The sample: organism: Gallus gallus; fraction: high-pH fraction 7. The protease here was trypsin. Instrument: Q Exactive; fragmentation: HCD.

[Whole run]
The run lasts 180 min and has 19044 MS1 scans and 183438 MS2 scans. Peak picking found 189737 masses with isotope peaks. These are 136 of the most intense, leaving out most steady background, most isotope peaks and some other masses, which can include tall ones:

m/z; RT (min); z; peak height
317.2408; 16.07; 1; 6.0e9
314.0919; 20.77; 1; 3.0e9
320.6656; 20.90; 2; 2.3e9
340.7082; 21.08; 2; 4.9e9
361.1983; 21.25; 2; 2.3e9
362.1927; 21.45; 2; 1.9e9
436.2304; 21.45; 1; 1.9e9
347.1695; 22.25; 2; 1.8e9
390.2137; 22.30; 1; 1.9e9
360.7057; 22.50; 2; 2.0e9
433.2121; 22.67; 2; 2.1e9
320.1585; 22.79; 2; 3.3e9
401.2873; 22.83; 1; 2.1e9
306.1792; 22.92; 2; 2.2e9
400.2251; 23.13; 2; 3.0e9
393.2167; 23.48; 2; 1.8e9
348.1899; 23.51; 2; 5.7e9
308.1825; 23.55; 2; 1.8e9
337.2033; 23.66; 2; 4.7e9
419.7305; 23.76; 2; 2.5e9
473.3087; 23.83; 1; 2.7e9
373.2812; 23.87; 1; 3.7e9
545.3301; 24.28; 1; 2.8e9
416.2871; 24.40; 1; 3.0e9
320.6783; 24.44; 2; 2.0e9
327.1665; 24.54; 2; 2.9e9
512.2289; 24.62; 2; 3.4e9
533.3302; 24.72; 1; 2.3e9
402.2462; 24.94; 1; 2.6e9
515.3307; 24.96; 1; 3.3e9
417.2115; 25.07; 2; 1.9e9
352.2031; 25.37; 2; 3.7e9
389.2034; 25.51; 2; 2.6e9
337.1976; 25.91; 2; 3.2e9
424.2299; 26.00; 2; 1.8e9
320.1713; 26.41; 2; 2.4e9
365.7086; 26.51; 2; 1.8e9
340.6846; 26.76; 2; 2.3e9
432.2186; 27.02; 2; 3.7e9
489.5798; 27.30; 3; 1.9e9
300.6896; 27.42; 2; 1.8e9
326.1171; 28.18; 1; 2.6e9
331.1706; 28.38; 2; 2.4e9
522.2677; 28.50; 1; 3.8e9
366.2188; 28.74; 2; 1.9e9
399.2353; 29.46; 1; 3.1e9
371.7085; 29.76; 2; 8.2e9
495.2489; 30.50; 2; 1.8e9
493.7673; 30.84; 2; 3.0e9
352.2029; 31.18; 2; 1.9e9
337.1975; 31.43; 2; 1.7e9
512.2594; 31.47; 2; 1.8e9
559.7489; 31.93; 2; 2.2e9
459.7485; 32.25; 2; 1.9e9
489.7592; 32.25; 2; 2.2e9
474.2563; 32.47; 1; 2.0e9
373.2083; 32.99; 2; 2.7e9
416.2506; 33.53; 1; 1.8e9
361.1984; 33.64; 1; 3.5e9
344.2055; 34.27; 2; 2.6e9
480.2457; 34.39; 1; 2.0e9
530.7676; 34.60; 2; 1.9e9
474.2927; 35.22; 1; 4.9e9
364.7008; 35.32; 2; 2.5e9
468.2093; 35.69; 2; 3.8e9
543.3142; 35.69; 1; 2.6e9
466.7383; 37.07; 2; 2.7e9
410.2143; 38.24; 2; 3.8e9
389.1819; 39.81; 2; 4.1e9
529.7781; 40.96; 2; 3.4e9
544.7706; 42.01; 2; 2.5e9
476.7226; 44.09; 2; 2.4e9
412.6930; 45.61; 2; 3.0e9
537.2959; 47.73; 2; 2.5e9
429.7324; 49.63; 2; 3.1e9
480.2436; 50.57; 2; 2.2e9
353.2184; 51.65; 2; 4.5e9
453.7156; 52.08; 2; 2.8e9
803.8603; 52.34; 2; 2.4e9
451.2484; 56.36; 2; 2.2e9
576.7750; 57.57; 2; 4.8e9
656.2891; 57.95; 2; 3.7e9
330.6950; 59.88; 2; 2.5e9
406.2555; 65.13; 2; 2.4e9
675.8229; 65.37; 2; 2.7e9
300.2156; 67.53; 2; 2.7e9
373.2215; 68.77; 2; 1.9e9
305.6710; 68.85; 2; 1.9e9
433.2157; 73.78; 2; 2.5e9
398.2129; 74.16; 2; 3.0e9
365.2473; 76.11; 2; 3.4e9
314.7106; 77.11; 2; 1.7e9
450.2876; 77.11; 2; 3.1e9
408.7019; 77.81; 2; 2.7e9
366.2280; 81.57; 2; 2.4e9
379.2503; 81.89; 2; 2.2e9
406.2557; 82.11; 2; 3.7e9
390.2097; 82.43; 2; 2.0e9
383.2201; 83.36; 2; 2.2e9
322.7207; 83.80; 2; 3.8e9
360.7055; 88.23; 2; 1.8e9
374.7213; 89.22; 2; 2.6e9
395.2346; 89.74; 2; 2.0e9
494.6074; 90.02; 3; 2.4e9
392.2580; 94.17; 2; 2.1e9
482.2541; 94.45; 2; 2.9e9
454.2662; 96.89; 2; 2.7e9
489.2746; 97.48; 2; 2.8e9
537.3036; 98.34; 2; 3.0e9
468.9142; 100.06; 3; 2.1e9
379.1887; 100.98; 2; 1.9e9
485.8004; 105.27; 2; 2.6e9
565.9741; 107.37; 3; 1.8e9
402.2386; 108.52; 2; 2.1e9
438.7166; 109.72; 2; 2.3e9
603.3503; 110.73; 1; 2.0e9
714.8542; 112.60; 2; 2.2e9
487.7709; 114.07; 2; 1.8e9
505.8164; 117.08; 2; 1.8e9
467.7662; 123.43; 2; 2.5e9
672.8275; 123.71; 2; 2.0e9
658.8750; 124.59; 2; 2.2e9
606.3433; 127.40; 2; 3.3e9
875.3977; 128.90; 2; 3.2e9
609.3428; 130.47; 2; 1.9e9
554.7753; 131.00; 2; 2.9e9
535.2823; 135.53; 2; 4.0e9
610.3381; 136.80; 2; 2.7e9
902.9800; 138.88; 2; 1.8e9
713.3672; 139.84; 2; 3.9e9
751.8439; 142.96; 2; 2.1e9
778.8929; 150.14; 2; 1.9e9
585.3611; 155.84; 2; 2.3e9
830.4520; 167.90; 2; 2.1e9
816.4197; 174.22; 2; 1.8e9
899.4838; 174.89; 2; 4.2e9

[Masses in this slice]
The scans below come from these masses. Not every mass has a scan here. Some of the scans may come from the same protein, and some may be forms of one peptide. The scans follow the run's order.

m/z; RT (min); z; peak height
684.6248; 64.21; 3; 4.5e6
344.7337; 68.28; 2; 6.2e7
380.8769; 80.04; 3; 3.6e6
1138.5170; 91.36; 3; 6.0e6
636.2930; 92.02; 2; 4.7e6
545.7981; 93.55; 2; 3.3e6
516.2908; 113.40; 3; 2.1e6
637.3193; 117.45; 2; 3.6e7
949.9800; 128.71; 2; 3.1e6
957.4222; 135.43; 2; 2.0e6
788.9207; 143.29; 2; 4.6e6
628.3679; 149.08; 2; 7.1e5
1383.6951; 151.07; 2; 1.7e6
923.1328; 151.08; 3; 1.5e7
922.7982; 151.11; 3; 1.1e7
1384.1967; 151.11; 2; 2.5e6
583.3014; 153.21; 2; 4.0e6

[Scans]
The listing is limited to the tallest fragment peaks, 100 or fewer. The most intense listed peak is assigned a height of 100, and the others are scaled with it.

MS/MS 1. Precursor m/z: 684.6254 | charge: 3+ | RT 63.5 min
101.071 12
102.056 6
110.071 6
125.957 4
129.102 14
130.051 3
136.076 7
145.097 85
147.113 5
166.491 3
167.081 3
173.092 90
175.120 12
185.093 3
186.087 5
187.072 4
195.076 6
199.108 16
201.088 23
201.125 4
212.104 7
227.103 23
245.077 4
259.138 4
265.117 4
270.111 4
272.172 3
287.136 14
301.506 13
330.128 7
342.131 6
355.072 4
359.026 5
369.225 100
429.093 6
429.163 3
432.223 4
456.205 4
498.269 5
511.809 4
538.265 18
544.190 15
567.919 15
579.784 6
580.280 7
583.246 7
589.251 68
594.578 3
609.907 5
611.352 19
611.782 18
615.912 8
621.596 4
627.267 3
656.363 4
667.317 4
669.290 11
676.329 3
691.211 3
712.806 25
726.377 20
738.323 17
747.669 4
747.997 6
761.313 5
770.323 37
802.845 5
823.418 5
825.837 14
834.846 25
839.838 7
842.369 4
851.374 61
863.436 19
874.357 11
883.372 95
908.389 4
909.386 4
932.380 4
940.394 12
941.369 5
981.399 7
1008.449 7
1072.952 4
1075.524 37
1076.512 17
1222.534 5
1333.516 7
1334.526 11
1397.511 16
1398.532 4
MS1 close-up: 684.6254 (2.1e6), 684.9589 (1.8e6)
Ions assigned: {"imm(E)": 102.06, "imm(H)": 110.07, "a2": 145.10, "b2": 173.09, "y1": 175.12, "int(AN)": 186.09, "int(PE-CO)": 199.11, "int(NP)": 212.10, "int(PE)": 227.10, "int(ED)": 245.08, "a3": 259.14, "b3-NH3": 270.11, "y2": 272.17, "b3": 287.14, "int(PED)": 342.13, "y3": 369.23, "int(PEDS)": 429.16, "y7++": 432.22, "y4": 498.27, "y9++": 538.27, "int(PEDSD)": 544.19, "y10-CH4SO++": 579.78, "y10-CH4SO++ 13C": 580.28, "y15+++": 589.25, "y5": 611.35, "y10++": 611.78, "y16+++": 627.27, "y11++": 669.29, "y12++": 712.81, "y6": 726.38, "y13-CH4SO++": 738.32, "y13-H2O++": 761.31, "y13++": 770.32, "y14-CH4SO++": 802.85, "y14-H2O++": 825.84, "y14++": 834.85, "y15-CH4SO++": 851.37, "y7": 863.44, "y15-H2O++": 874.36, "y15++": 883.37, "y16-CH4SO++": 908.39, "y16++": 940.39, "y9": 1075.52}
Likeliest peptide: TANPEDSDM[Oxidation]PDHDLEPPR
Confidence in the match: high

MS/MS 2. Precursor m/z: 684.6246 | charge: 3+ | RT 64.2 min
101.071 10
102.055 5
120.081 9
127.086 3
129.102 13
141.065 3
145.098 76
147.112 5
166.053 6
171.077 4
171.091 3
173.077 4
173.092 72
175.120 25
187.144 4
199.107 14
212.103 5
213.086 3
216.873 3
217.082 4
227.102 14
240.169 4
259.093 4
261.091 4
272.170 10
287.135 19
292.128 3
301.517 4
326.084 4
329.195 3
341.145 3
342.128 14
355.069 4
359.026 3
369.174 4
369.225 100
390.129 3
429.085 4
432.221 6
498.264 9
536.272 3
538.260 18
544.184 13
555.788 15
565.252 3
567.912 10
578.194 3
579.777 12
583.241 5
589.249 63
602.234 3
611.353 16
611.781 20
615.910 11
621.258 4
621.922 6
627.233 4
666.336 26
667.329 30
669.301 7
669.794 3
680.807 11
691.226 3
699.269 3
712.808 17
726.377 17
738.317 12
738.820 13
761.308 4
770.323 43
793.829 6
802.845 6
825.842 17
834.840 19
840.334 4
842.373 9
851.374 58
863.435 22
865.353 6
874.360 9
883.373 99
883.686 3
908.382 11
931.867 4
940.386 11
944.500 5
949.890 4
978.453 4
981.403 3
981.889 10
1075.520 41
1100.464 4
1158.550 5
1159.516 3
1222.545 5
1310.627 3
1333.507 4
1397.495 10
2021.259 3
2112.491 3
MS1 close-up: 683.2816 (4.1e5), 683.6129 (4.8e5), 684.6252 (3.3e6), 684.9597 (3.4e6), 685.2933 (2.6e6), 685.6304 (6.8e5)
Same precursor as scan 1. Recurring here: scan 1's y10++, y11++, y12++, y13++, y14++, y15++, y15+++ and y16++.
Ions assigned: {"imm(E)": 102.06, "a2": 145.10, "b2": 173.09, "y1": 175.12, "int(PE-CO)": 199.11, "int(NP)": 212.10, "int(PD)": 213.09, "int(PE)": 227.10, "y2": 272.17, "b3": 287.14, "int(NPE)": 341.15, "int(PED)": 342.13, "y3": 369.23, "y7++": 432.22, "y4": 498.26, "y9++": 538.26, "int(PEDSD)": 544.18, "y10-CH4SO++": 579.78, "y15+++": 589.25, "y5": 611.35, "y10++": 611.78, "y11++": 669.30, "y12-CH4SO++": 680.81, "int(PEDSDM[Oxidation])": 691.23, "y12++": 712.81, "y6": 726.38, "y13-CH4SO++": 738.32, "y13-CH4SO++ 13C": 738.82, "y13-H2O++": 761.31, "y13++": 770.32, "y14-CH4SO++": 802.85, "y14-H2O++": 825.84, "y14++": 834.84, "y15-CH4SO++": 851.37, "y7": 863.44, "y15-H2O++": 874.36, "y15++": 883.37, "y16-NH3++": 931.87, "y16++": 940.39, "y8": 978.45, "y9": 1075.52, "y10-CH4SO": 1158.55, "y10": 1222.55}
Likeliest peptide: TANPEDSDM[Oxidation]PDHDLEPPR
Confidence in the match: high

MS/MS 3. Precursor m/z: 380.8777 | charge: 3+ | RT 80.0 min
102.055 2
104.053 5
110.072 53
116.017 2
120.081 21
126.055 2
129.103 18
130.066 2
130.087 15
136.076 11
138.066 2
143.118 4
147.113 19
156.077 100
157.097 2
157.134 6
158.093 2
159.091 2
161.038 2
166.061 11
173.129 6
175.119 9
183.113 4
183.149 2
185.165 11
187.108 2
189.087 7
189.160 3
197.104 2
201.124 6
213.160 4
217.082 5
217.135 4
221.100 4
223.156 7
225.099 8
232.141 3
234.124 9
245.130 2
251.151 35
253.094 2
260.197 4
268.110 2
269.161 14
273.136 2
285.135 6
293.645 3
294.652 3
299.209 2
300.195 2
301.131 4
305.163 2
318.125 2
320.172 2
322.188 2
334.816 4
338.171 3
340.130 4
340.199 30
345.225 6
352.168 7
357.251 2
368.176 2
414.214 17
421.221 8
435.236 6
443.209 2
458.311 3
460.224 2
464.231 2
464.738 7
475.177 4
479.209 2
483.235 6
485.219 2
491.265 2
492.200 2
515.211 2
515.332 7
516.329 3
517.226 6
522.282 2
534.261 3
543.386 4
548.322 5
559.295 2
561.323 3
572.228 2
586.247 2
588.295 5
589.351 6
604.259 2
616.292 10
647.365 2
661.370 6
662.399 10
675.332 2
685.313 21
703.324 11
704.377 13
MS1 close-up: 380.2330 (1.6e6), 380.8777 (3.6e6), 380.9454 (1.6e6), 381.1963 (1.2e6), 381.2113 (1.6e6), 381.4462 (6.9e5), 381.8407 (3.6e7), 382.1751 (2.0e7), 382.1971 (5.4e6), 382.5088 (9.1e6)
Ions assigned: {"imm(M)": 104.05, "imm(H)": 110.07, "y1-NH3": 158.09, "y1": 175.12, "a2": 185.17, "b2": 213.16, "y2": 232.14, "b3": 300.20, "y3": 345.23, "y7++": 421.22, "y4": 458.31, "y8++": 464.74, "y5": 589.35, "y6": 704.38}
Likeliest peptide: VISHDMLLGR
Confidence in the match: high

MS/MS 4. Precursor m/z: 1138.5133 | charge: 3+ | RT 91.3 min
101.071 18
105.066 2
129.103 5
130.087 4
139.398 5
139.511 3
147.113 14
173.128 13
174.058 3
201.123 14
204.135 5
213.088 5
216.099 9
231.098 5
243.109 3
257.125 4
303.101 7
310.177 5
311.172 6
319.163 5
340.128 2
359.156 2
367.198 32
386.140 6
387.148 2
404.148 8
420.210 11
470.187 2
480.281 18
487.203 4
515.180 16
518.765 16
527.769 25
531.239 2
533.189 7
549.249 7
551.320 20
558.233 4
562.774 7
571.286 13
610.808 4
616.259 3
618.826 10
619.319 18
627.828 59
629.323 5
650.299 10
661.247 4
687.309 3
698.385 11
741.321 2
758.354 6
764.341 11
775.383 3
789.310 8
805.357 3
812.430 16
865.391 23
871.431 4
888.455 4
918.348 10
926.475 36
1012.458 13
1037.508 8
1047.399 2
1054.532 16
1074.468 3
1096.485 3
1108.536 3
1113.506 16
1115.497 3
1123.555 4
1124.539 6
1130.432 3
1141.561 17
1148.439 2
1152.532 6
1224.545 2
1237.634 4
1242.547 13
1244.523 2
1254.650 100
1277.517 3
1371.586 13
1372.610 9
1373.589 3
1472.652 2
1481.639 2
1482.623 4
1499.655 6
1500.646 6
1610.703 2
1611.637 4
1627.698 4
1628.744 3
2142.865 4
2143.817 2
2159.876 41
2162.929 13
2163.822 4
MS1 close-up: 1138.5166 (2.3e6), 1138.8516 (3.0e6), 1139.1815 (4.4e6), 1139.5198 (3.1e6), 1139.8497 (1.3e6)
Ions assigned: {"a1": 101.07, "y1-H2O": 129.10, "y1-NH3": 130.09, "y1": 147.11, "y2": 310.18, "y10-H2O++": 518.77, "y10++": 527.77, "y11-NH3++": 562.77, "y11++": 571.29, "b7": 812.43, "y10-NH3": 1037.51, "y10": 1054.53, "y11-H2O": 1123.56, "y11-NH3": 1124.54, "y11": 1141.56}
Likeliest peptide: QEPVKTEM[Oxidation]GPPPSPASTC[Carbamidomethyl]SDASSIASSASMPYK selected as M+2
Confidence in the match: very low

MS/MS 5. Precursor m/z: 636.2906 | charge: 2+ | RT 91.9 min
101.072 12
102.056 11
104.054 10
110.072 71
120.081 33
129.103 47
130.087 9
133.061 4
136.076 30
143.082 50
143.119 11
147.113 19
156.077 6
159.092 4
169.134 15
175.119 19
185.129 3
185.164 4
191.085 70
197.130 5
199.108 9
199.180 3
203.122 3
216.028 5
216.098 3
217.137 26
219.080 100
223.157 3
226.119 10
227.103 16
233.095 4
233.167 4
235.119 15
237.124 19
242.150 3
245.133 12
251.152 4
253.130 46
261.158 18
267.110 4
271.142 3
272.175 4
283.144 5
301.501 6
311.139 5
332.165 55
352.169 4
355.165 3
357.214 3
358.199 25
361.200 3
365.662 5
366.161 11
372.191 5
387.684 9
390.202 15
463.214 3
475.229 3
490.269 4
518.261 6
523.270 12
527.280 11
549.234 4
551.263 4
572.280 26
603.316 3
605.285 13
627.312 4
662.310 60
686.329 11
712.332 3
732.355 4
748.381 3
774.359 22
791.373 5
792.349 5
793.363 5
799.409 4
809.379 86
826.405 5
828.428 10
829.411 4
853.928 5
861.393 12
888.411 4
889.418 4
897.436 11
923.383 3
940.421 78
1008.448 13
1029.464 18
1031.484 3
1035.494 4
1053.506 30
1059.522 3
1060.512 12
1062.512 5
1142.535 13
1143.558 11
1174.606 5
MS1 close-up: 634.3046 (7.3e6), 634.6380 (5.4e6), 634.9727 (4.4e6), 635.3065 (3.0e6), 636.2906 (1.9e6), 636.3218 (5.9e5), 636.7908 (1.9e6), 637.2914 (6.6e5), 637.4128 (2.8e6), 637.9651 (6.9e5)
Ions assigned: {"imm(Q)": 101.07, "imm(E)": 102.06, "imm(M)": 104.05, "imm(F)": 120.08, "y1-H2O": 129.10, "y1-NH3": 130.09, "y1": 147.11, "a2": 191.09, "int(SQ)": 216.10, "int(MI-CO)": 217.14, "b2": 219.08, "int(MI)": 245.13, "y2": 261.16, "b3": 332.17, "y3-H2O": 372.19, "y3": 390.20, "y4": 518.26, "y5": 605.29, "y6": 662.31, "y7-H2O": 791.37, "y7-NH3": 792.35, "y7": 809.38, "y8-NH3": 923.38, "y8": 940.42, "y9-H2O": 1035.49, "y9": 1053.51}
Likeliest peptide: SMIMFGSQENK
Confidence in the match: high

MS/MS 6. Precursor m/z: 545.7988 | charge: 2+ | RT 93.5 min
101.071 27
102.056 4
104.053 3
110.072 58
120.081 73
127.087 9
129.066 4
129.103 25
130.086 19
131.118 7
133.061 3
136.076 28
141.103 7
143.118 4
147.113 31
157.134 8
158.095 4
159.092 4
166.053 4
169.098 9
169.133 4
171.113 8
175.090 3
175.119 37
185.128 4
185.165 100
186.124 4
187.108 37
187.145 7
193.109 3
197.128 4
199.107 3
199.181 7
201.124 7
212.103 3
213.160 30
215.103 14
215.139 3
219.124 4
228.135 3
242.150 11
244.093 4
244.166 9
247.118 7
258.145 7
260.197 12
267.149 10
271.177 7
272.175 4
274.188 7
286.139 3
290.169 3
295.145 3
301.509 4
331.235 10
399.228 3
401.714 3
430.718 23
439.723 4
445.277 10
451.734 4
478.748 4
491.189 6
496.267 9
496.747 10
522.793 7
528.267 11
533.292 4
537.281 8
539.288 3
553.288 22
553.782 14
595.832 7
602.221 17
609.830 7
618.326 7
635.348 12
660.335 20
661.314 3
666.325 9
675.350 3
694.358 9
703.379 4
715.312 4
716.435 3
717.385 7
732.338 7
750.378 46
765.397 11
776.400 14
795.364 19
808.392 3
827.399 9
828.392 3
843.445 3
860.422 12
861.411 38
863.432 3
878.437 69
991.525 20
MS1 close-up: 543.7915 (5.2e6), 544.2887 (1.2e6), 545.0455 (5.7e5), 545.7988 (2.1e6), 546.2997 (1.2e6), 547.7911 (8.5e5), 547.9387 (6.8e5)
Ions assigned: {"imm(Q)": 101.07, "y1-H2O": 129.10, "y1-NH3": 130.09, "y1": 147.11, "imm(W)": 159.09, "a2": 185.17, "b2": 213.16, "y2": 260.20, "y3": 331.24, "y7-H2O++": 430.72, "y7++": 439.72, "y4": 445.28, "int(DW[Trp->Kynurenin]NA)": 491.19, "y8++": 496.27, "precursor-NH3++": 537.28, "y5-NH3": 618.33, "y5": 635.35, "y6": 750.38, "y7-H2O": 860.42, "y7-NH3": 861.41, "y7": 878.44, "y8": 991.53}
Likeliest peptide: VLQDW[Trp->Kynurenin]NALK
Confidence in the match: fairly high

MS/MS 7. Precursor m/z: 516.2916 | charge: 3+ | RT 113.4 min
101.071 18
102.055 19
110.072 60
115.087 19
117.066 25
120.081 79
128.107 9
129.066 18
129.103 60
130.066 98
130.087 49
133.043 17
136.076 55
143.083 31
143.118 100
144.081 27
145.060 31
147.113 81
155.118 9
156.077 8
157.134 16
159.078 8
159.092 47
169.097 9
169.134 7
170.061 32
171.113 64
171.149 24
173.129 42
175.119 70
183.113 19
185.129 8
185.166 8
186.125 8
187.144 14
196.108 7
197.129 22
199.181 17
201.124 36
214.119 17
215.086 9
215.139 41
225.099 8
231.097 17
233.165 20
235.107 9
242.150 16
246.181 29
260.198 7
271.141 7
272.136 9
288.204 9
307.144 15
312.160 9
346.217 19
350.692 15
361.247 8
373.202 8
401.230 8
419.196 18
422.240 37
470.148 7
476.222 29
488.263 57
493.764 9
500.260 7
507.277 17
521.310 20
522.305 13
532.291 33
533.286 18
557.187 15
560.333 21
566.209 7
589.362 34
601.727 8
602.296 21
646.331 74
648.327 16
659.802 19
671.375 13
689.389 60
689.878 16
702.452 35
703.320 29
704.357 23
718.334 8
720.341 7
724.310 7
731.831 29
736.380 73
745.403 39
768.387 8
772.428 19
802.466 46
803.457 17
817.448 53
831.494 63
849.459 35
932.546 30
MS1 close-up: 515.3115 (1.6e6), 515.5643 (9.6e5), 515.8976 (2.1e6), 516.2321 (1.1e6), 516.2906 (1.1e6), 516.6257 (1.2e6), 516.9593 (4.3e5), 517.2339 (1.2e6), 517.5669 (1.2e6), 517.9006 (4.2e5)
Ions assigned: {"imm(Q)": 101.07, "imm(E)": 102.06, "imm(H)": 110.07, "y1-H2O": 129.10, "y1-NH3": 130.09, "y1": 147.11, "b2": 225.10, "y2": 260.20, "y3": 361.25, "b7++": 373.20, "b5": 532.29, "y5": 560.33, "b6": 646.33, "y6-H2O": 671.38, "y6": 689.39, "b7": 745.40, "y7": 802.47}
Likeliest peptide: SHPPLNVLEQATIK
Confidence in the match: high

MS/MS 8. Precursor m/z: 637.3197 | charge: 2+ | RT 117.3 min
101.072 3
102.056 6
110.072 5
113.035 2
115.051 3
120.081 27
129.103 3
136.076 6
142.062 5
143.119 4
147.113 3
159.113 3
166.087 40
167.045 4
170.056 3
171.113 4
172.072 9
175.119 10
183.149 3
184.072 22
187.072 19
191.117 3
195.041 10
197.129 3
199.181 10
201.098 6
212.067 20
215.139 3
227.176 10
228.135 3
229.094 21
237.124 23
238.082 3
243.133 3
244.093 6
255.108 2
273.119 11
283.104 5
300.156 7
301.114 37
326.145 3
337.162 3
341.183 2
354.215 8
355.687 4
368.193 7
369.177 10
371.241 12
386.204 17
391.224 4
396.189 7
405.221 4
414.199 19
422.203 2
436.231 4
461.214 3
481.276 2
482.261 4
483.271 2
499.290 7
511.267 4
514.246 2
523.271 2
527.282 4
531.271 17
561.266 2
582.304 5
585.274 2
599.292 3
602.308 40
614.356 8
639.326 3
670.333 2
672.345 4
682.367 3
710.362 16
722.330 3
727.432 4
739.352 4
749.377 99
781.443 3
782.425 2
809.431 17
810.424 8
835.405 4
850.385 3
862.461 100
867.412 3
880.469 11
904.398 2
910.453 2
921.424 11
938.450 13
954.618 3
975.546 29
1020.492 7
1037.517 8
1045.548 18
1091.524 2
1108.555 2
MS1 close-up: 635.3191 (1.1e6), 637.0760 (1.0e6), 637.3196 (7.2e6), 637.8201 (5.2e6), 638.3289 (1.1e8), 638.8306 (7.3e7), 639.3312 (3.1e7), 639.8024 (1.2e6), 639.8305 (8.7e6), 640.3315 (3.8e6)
Ions assigned: {"imm(H)": 110.07, "imm(F)": 120.08, "imm(Y)": 136.08, "y1": 166.09, "a2": 201.10, "b2-NH3": 212.07, "int(GAV)": 228.14, "b2": 229.09, "y2": 237.12, "b3": 326.15, "int(HAGA)": 337.16, "b4-NH3": 422.20, "b9-NH3++": 461.21, "int(PLYH)": 511.27, "int(PLYHA)": 582.30, "int(PLYHAG)": 639.33, "y7": 672.35, "b6-NH3": 722.33, "b6": 739.35, "y8": 835.41, "b8-NH3": 850.39, "b8": 867.41, "a9": 910.45, "b9-NH3": 921.42, "b9": 938.45, "b10-NH3": 1020.49, "b10": 1037.52, "y10": 1045.55, "b11-NH3": 1091.52, "b11": 1108.56}
Likeliest peptide: NNPLYHAGAVAF
Confidence in the match: high

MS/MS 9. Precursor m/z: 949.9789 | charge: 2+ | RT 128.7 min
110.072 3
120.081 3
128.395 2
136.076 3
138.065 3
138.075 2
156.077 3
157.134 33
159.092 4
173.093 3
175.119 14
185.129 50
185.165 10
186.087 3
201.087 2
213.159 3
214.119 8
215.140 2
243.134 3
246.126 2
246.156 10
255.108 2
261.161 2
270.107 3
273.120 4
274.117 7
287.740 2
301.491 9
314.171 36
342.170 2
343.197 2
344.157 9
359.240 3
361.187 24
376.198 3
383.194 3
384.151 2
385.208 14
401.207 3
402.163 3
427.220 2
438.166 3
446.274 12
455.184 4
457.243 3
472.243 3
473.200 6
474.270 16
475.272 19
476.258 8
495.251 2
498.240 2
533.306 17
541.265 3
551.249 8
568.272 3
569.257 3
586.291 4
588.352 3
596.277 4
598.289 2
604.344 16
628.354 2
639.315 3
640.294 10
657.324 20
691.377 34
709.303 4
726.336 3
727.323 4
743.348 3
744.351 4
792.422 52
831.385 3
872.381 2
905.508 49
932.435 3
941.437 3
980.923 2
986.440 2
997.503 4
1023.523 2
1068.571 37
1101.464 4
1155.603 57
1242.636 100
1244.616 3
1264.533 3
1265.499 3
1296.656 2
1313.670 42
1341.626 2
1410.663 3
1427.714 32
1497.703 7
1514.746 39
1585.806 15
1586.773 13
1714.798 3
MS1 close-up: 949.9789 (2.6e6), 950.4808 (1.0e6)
Ions assigned: {"imm(Y)": 136.08, "a2": 157.13, "int(EA-CO)": 173.09, "y1": 175.12, "b2": 185.13, "int(NA)": 186.09, "int(EA)": 201.09, "int(LT)": 215.14, "int(LE)": 243.13, "y2": 246.16, "int(ASN-H2O)": 255.11, "int(ASN)": 273.12, "b3": 314.17, "int(ASNA)": 344.16, "y3": 359.24, "b4": 385.21, "int(LEAS)": 401.21, "int(EASN)": 402.16, "y4": 446.27, "b5": 472.24, "y5": 533.31, "b6-H2O": 568.27, "b6-NH3": 569.26, "y6": 604.34, "b7-H2O": 639.32, "b7-NH3": 640.29, "b7": 657.32, "y7": 691.38, "b8-H2O": 726.34, "b8-NH3": 727.32, "b8": 744.35, "y8": 792.42, "b9": 831.39, "y9": 905.51, "y10": 1068.57, "y11": 1155.60, "y12": 1242.64, "y13-NH3": 1296.66, "y13": 1313.67, "y14": 1427.71, "y15": 1514.75}
Likeliest peptide: ALEASNASSYLTSASSLAR
Confidence in the match: high

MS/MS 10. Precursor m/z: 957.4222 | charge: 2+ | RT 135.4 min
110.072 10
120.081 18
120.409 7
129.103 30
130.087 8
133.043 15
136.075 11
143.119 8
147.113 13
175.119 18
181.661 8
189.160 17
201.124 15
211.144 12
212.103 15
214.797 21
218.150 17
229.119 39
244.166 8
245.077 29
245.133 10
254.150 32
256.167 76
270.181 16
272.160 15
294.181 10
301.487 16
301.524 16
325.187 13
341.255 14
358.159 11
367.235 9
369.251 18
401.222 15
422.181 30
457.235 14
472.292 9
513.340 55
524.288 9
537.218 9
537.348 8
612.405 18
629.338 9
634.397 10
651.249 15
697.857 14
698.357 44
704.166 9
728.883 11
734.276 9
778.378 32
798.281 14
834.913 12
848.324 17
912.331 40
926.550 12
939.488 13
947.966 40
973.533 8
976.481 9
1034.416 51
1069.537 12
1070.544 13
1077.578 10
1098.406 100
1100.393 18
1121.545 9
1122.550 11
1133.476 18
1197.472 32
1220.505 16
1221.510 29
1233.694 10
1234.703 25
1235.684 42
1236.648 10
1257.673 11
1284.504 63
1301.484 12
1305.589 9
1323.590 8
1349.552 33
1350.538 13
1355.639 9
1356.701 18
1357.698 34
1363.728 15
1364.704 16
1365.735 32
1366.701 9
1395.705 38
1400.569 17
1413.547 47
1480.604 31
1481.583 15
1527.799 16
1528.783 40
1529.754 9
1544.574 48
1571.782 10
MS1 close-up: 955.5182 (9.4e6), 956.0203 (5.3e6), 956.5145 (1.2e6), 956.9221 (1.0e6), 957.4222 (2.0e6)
Ions assigned: {"a2": 129.10, "imm(C(cam))": 133.04, "y1": 175.12, "b3": 256.17, "int(GVL)": 270.18, "a4": 341.26, "b4": 369.25, "int(GVLM)": 401.22, "y3": 422.18, "y4": 537.22, "b6": 629.34, "y5": 651.25, "b7-H2O": 698.36, "y6": 798.28, "y7-CH4SO": 848.32, "y7": 912.33, "y8-CH4SO": 1034.42, "y8": 1098.41, "y9-CH4SO": 1133.48, "y9": 1197.47, "y10-CH4SO": 1220.51, "y10-CH4SO 13C": 1221.51, "y10": 1284.50, "y11-CH4SO": 1349.55, "y11": 1413.55, "y12": 1544.57}
Likeliest peptide: VGVLMESVWNM[Oxidation]NDSC[Carbamidomethyl]R selected as M+1
Confidence in the match: high

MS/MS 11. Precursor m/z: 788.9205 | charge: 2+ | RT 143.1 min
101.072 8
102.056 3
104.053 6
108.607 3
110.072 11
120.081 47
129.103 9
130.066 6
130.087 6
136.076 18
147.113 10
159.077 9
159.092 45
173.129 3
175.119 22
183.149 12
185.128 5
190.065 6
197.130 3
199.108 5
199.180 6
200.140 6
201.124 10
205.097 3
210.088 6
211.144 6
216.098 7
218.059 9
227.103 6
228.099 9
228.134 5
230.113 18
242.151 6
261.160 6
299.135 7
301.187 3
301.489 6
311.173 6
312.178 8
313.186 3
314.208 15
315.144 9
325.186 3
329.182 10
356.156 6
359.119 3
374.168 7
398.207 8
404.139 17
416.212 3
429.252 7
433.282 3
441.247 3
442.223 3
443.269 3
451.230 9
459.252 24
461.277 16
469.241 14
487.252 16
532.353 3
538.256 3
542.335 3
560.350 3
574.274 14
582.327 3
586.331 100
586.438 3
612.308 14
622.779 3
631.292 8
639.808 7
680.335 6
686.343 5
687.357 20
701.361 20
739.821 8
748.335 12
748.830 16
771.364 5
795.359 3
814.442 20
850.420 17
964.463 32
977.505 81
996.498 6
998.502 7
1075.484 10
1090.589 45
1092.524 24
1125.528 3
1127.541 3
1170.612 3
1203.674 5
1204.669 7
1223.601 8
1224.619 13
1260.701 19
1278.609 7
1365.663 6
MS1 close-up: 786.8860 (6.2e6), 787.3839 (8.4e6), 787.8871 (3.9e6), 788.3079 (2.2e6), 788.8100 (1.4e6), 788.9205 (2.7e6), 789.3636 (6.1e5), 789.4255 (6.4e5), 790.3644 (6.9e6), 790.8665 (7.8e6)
Ions assigned: {"imm(Y)": 136.08, "b2": 159.08, "y1": 175.12, "int(SAG)": 216.10, "b3-H2O": 228.10, "int(AGL)": 242.15, "b4-H2O": 299.14, "int(SAGL)": 329.18, "b5-H2O": 356.16, "b5": 374.17, "b6-H2O": 469.24, "b6": 487.25, "b7-H2O": 582.33, "y5": 586.33, "y6": 701.36, "y7": 814.44, "y8": 977.51, "y9": 1090.59, "y10": 1203.67, "y10 13C": 1204.67, "y11": 1260.70}
Likeliest peptide: ASSAGLIYIDPSNLR
Confidence in the match: high

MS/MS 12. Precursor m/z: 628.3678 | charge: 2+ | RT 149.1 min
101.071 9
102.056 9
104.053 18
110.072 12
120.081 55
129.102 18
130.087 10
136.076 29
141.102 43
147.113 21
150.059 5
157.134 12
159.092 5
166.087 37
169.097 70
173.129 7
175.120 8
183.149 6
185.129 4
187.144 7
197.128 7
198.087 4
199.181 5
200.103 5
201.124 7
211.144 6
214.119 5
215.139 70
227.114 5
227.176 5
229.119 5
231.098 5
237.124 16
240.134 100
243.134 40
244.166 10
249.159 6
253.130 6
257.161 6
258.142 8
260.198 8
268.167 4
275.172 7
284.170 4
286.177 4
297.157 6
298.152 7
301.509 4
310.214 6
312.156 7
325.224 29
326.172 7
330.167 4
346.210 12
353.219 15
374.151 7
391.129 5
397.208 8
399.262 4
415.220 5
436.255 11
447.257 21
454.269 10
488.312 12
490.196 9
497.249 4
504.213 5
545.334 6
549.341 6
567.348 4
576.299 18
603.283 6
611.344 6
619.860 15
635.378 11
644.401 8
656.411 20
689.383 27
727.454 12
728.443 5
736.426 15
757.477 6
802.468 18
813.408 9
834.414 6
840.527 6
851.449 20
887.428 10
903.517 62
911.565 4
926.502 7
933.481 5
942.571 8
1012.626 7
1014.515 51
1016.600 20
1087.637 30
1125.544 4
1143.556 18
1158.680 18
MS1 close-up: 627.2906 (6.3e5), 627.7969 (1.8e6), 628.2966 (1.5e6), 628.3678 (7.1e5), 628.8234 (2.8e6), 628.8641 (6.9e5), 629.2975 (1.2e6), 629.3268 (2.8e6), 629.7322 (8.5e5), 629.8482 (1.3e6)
Ions assigned: {"imm(Q)": 101.07, "imm(E)": 102.06, "y1-H2O": 129.10, "y1-NH3": 130.09, "a2": 141.10, "y1": 147.11, "b2": 169.10, "b3": 240.13, "y2-H2O": 257.16, "y2-NH3": 258.14, "int(AIT-H2O)": 268.17, "y2": 275.17, "int(AIT)": 286.18, "a4": 325.22, "y3": 346.21, "b4": 353.22, "int(AITI)": 399.26, "int(LETA)": 415.22, "b5-H2O": 436.26, "y4": 447.26, "b5": 454.27, "b6-H2O": 549.34, "b6": 567.35, "y5": 576.30, "precursor-NH3++": 619.86, "y6": 689.38, "y7": 802.47, "y8": 903.52, "y9": 1016.60, "y10": 1087.64, "y11": 1158.68}
Likeliest peptide: PAAITILETAQK
Confidence in the match: high

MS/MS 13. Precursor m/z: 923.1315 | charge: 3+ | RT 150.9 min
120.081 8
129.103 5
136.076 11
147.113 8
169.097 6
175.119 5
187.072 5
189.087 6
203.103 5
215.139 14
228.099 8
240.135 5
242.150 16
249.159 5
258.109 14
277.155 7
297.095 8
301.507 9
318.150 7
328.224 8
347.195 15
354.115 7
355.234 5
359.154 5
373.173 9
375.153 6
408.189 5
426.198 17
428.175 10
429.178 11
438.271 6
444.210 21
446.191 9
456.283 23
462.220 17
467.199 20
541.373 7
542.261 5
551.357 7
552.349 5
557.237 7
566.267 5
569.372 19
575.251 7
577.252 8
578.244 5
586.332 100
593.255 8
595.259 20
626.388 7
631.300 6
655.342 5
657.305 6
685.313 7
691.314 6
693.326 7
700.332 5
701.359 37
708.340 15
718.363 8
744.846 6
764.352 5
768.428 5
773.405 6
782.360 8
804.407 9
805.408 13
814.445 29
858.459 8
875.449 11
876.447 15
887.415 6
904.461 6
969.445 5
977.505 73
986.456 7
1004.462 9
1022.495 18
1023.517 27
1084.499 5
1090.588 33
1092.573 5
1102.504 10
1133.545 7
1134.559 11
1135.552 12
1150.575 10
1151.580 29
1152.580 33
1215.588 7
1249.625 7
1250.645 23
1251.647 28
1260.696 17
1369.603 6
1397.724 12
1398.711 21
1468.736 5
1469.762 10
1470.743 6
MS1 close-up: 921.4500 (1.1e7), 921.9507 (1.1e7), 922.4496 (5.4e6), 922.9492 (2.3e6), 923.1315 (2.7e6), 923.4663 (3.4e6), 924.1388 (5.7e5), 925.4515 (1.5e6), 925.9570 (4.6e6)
Ions assigned: {"imm(Y)": 136.08, "y1": 175.12, "b2": 203.10, "int(PAA)": 240.14, "int(AGL)": 242.15, "int(AGLI)": 355.23, "b4-H2O": 373.17, "b5-H2O": 444.21, "b5": 462.22, "y5": 586.33, "y6": 701.36, "y7": 814.45, "y8": 977.51, "b11-H2O": 1004.46, "y9": 1090.59, "y11": 1260.70}
Likeliest peptide: TTSTAPSSTSTPAASSAGLIYIDPSNLR selected as M+1
Confidence in the match: fairly high

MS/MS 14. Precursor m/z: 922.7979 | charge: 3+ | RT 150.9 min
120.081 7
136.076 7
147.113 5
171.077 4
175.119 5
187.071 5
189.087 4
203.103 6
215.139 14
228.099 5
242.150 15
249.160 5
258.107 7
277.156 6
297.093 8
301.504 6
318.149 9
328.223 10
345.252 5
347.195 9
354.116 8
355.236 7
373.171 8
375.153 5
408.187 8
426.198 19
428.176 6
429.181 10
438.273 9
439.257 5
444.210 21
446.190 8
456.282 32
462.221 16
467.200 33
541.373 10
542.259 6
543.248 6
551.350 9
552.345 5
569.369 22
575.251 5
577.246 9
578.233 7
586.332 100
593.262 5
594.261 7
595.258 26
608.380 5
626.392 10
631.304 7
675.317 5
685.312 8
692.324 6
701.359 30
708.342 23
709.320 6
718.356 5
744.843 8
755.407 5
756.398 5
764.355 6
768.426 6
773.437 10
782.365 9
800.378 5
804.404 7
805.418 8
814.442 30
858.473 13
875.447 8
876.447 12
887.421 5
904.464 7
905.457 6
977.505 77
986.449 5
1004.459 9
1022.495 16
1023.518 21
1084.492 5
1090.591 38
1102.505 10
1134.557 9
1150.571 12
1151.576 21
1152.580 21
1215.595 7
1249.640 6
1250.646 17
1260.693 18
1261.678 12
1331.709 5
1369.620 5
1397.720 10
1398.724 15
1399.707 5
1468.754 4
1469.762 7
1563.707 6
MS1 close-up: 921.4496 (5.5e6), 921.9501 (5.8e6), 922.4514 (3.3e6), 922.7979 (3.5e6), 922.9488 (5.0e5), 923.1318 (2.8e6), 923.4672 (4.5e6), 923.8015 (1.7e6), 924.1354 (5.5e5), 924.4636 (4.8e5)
Compared with scan 11, the neutral mass is about 1189.55 Da heavier. The peaks in common include that scan's y1, y5, y6, y7, y8, y9 and y11. Shifted by that mass: that scan's b5 to 1563.71 (b18 here).
Ions assigned: {"imm(Y)": 136.08, "y1": 175.12, "b2": 203.10, "int(AGL)": 242.15, "int(AGLI)": 355.24, "b4-H2O": 373.17, "b5-H2O": 444.21, "b5": 462.22, "y5": 586.33, "y6": 701.36, "y7": 814.44, "y8": 977.51, "b11-H2O": 1004.46, "y9": 1090.59, "y11": 1260.69, "b18": 1563.71}
Likeliest peptide: TTSTAPSSTSTPAASSAGLIYIDPSNLR
Confidence in the match: fairly high

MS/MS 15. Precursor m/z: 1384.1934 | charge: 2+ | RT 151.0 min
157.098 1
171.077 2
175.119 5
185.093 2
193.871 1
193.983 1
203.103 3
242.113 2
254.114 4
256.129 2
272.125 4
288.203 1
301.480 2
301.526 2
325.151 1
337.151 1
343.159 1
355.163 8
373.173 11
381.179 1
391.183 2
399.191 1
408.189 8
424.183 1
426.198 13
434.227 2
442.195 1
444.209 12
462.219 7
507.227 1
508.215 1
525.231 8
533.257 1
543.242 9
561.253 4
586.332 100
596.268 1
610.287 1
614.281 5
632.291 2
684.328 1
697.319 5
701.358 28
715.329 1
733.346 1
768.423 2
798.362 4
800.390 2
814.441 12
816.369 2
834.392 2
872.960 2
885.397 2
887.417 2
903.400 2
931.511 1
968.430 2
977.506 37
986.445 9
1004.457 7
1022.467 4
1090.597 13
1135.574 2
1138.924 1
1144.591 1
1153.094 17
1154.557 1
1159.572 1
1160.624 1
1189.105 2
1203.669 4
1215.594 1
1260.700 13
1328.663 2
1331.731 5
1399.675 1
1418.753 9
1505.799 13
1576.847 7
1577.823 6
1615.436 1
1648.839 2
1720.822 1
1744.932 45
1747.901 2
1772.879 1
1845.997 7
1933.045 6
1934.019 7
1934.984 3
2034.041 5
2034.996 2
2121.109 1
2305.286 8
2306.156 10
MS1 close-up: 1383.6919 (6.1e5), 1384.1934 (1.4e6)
Ions assigned: {"y1": 175.12, "b2-H2O": 185.09, "b2": 203.10, "int(APS)": 256.13, "b3-H2O": 272.13, "y2": 288.20, "b4-H2O": 373.17, "b4": 391.18, "a5": 434.23, "b5-H2O": 444.21, "b5": 462.22, "int(PSSTST)": 561.25, "y5": 586.33, "y6-NH3": 684.33, "y6": 701.36, "b8-H2O": 715.33, "b8": 733.35, "y7": 814.44, "b9-H2O": 816.37, "b9": 834.39, "y17++": 872.96, "b10-H2O": 903.40, "y8": 977.51, "b11-H2O": 1004.46, "b11": 1022.47, "y9": 1090.60, "y23-NH3++": 1144.59, "y23++": 1153.09, "y10": 1203.67, "y11": 1260.70, "y12": 1331.73, "y13": 1418.75, "y14": 1505.80, "y15": 1576.85, "y17": 1744.93, "y18": 1846.00, "y20": 2034.04, "y21": 2121.11}
Likeliest peptide: TTSTAPSSTSTPAASSAGLIYIDPSNLR selected as M+1
Confidence in the match: high

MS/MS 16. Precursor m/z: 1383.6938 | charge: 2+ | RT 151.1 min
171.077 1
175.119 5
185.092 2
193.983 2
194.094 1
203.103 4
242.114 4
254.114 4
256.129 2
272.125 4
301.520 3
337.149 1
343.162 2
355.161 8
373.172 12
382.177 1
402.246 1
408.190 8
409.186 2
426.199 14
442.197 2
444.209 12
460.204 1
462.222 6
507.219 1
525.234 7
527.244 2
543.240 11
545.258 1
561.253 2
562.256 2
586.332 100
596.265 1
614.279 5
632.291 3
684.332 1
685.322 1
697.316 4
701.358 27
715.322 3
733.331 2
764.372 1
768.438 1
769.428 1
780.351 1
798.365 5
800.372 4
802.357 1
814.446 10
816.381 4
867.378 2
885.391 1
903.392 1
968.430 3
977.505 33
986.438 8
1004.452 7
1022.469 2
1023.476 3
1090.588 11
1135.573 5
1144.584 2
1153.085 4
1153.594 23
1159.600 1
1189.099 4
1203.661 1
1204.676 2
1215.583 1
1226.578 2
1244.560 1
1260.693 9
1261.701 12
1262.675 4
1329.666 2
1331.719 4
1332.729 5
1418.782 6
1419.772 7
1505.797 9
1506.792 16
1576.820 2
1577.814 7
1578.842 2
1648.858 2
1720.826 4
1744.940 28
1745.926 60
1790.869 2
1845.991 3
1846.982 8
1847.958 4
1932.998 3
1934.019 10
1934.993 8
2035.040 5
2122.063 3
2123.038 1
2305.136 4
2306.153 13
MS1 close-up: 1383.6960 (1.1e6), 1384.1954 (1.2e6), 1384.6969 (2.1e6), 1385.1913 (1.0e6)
The same neutral mass as scan 14, in a different charge state and at about the same time. Shared peaks include that scan's b5, y1, y5, y6, y7, y8, y9 and y11.
Ions assigned: {"y1": 175.12, "b2-H2O": 185.09, "b2": 203.10, "int(APS)": 256.13, "b3-H2O": 272.13, "int(APSS)": 343.16, "b4-H2O": 373.17, "y3": 402.25, "b5-H2O": 444.21, "int(PSSTS)": 460.20, "b5": 462.22, "int(PSSTST)": 561.25, "y5": 586.33, "y6-NH3": 684.33, "y6": 701.36, "b8-H2O": 715.32, "b8": 733.33, "y7": 814.45, "b9-H2O": 816.38, "b10-H2O": 903.39, "y8": 977.51, "b11-H2O": 1004.45, "b11": 1022.47, "y9": 1090.59, "y23-NH3++": 1144.58, "y23++": 1153.09, "y10": 1203.66, "y11": 1260.69, "y11 13C": 1261.70, "y12": 1331.72, "y12 13C": 1332.73, "y13": 1418.78, "y14": 1505.80, "y14 13C": 1506.79, "y15": 1576.82, "y17": 1744.94, "y18": 1845.99, "y19": 1933.00, "y23": 2305.14}
Likeliest peptide: TTSTAPSSTSTPAASSAGLIYIDPSNLR
Confidence in the match: high

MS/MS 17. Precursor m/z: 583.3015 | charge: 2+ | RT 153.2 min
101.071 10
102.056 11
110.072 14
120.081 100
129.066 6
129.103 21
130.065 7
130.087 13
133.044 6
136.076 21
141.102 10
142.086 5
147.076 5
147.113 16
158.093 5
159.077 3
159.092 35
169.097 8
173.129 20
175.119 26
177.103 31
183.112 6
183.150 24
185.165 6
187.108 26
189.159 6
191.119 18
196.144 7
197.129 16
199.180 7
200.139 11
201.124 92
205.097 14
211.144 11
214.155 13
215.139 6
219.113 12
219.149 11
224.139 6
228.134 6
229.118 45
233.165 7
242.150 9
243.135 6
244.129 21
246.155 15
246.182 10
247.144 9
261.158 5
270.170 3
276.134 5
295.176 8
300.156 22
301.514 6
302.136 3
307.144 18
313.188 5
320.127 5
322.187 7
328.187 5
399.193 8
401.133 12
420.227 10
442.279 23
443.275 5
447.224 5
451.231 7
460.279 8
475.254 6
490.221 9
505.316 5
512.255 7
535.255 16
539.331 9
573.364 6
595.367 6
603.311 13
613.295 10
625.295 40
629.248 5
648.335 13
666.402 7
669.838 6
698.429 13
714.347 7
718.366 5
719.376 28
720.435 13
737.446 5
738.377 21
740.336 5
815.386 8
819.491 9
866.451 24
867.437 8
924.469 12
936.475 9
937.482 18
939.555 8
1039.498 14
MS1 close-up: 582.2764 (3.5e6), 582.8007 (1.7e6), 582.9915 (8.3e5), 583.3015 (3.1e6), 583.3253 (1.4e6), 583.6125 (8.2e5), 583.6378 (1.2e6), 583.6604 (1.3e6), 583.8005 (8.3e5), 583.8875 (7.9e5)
Ions assigned: {"imm(F)": 120.08, "y1-H2O": 129.10, "y1-NH3": 130.09, "imm(C(cam))": 133.04, "y1": 147.11, "a2": 201.12, "b2": 229.12, "b3": 300.16, "y2": 307.14, "y3": 420.23, "b4": 447.22, "y4": 535.26, "y5": 648.34, "y6": 719.38, "y7": 866.45, "y8": 937.48}
Likeliest peptide: DLAFAIDLC[Carbamidomethyl]K
Confidence in the match: high

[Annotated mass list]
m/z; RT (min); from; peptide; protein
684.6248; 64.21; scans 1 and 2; TANPEDSDM[Oxidation]PDHDLEPPR; UBR5
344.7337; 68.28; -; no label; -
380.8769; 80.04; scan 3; VISHDMLLGR; UBR5
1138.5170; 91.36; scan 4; QEPVKTEM[Oxidation]GPPPSPASTC[Carbamidomethyl]SDASSIASSASMPYK selected as M+2 (only a guess); UBR5, if the peptide is right
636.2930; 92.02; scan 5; SMIMFGSQENK; UBR5
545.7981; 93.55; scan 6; VLQDW[Trp->Kynurenin]NALK; UBR5
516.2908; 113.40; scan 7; SHPPLNVLEQATIK; UBR5
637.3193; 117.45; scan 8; NNPLYHAGAVAF; UBR5
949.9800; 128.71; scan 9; ALEASNASSYLTSASSLAR; UBR5
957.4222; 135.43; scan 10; VGVLMESVWNM[Oxidation]NDSC[Carbamidomethyl]R selected as M+1; UBR5
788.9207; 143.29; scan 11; ASSAGLIYIDPSNLR; UBR5
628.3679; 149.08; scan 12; PAAITILETAQK; UBR5
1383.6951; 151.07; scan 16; TTSTAPSSTSTPAASSAGLIYIDPSNLR; UBR5
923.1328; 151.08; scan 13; TTSTAPSSTSTPAASSAGLIYIDPSNLR selected as M+1; UBR5
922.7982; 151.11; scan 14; TTSTAPSSTSTPAASSAGLIYIDPSNLR; UBR5
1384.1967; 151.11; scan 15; TTSTAPSSTSTPAASSAGLIYIDPSNLR selected as M+1; UBR5
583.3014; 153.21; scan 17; DLAFAIDLC[Carbamidomethyl]K; UBR5

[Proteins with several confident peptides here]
- Scans 1, 2, 3, 5, 6, 7, 8, 9, 10, 11, 12, 13, 14, 15, 16 and 17: 12 peptides of E3 ubiquitin-protein ligase UBR5 (UBR5, A0A8V0YDJ7). These scans cover residues 36-49, 532-543, 552-567, 1136-1147, 1315-1332, 1341-1360, 1735-1762, 1777-1795, 2188-2197 and 2607-2616 of its 2807 residues. Scan 4 may belong here too.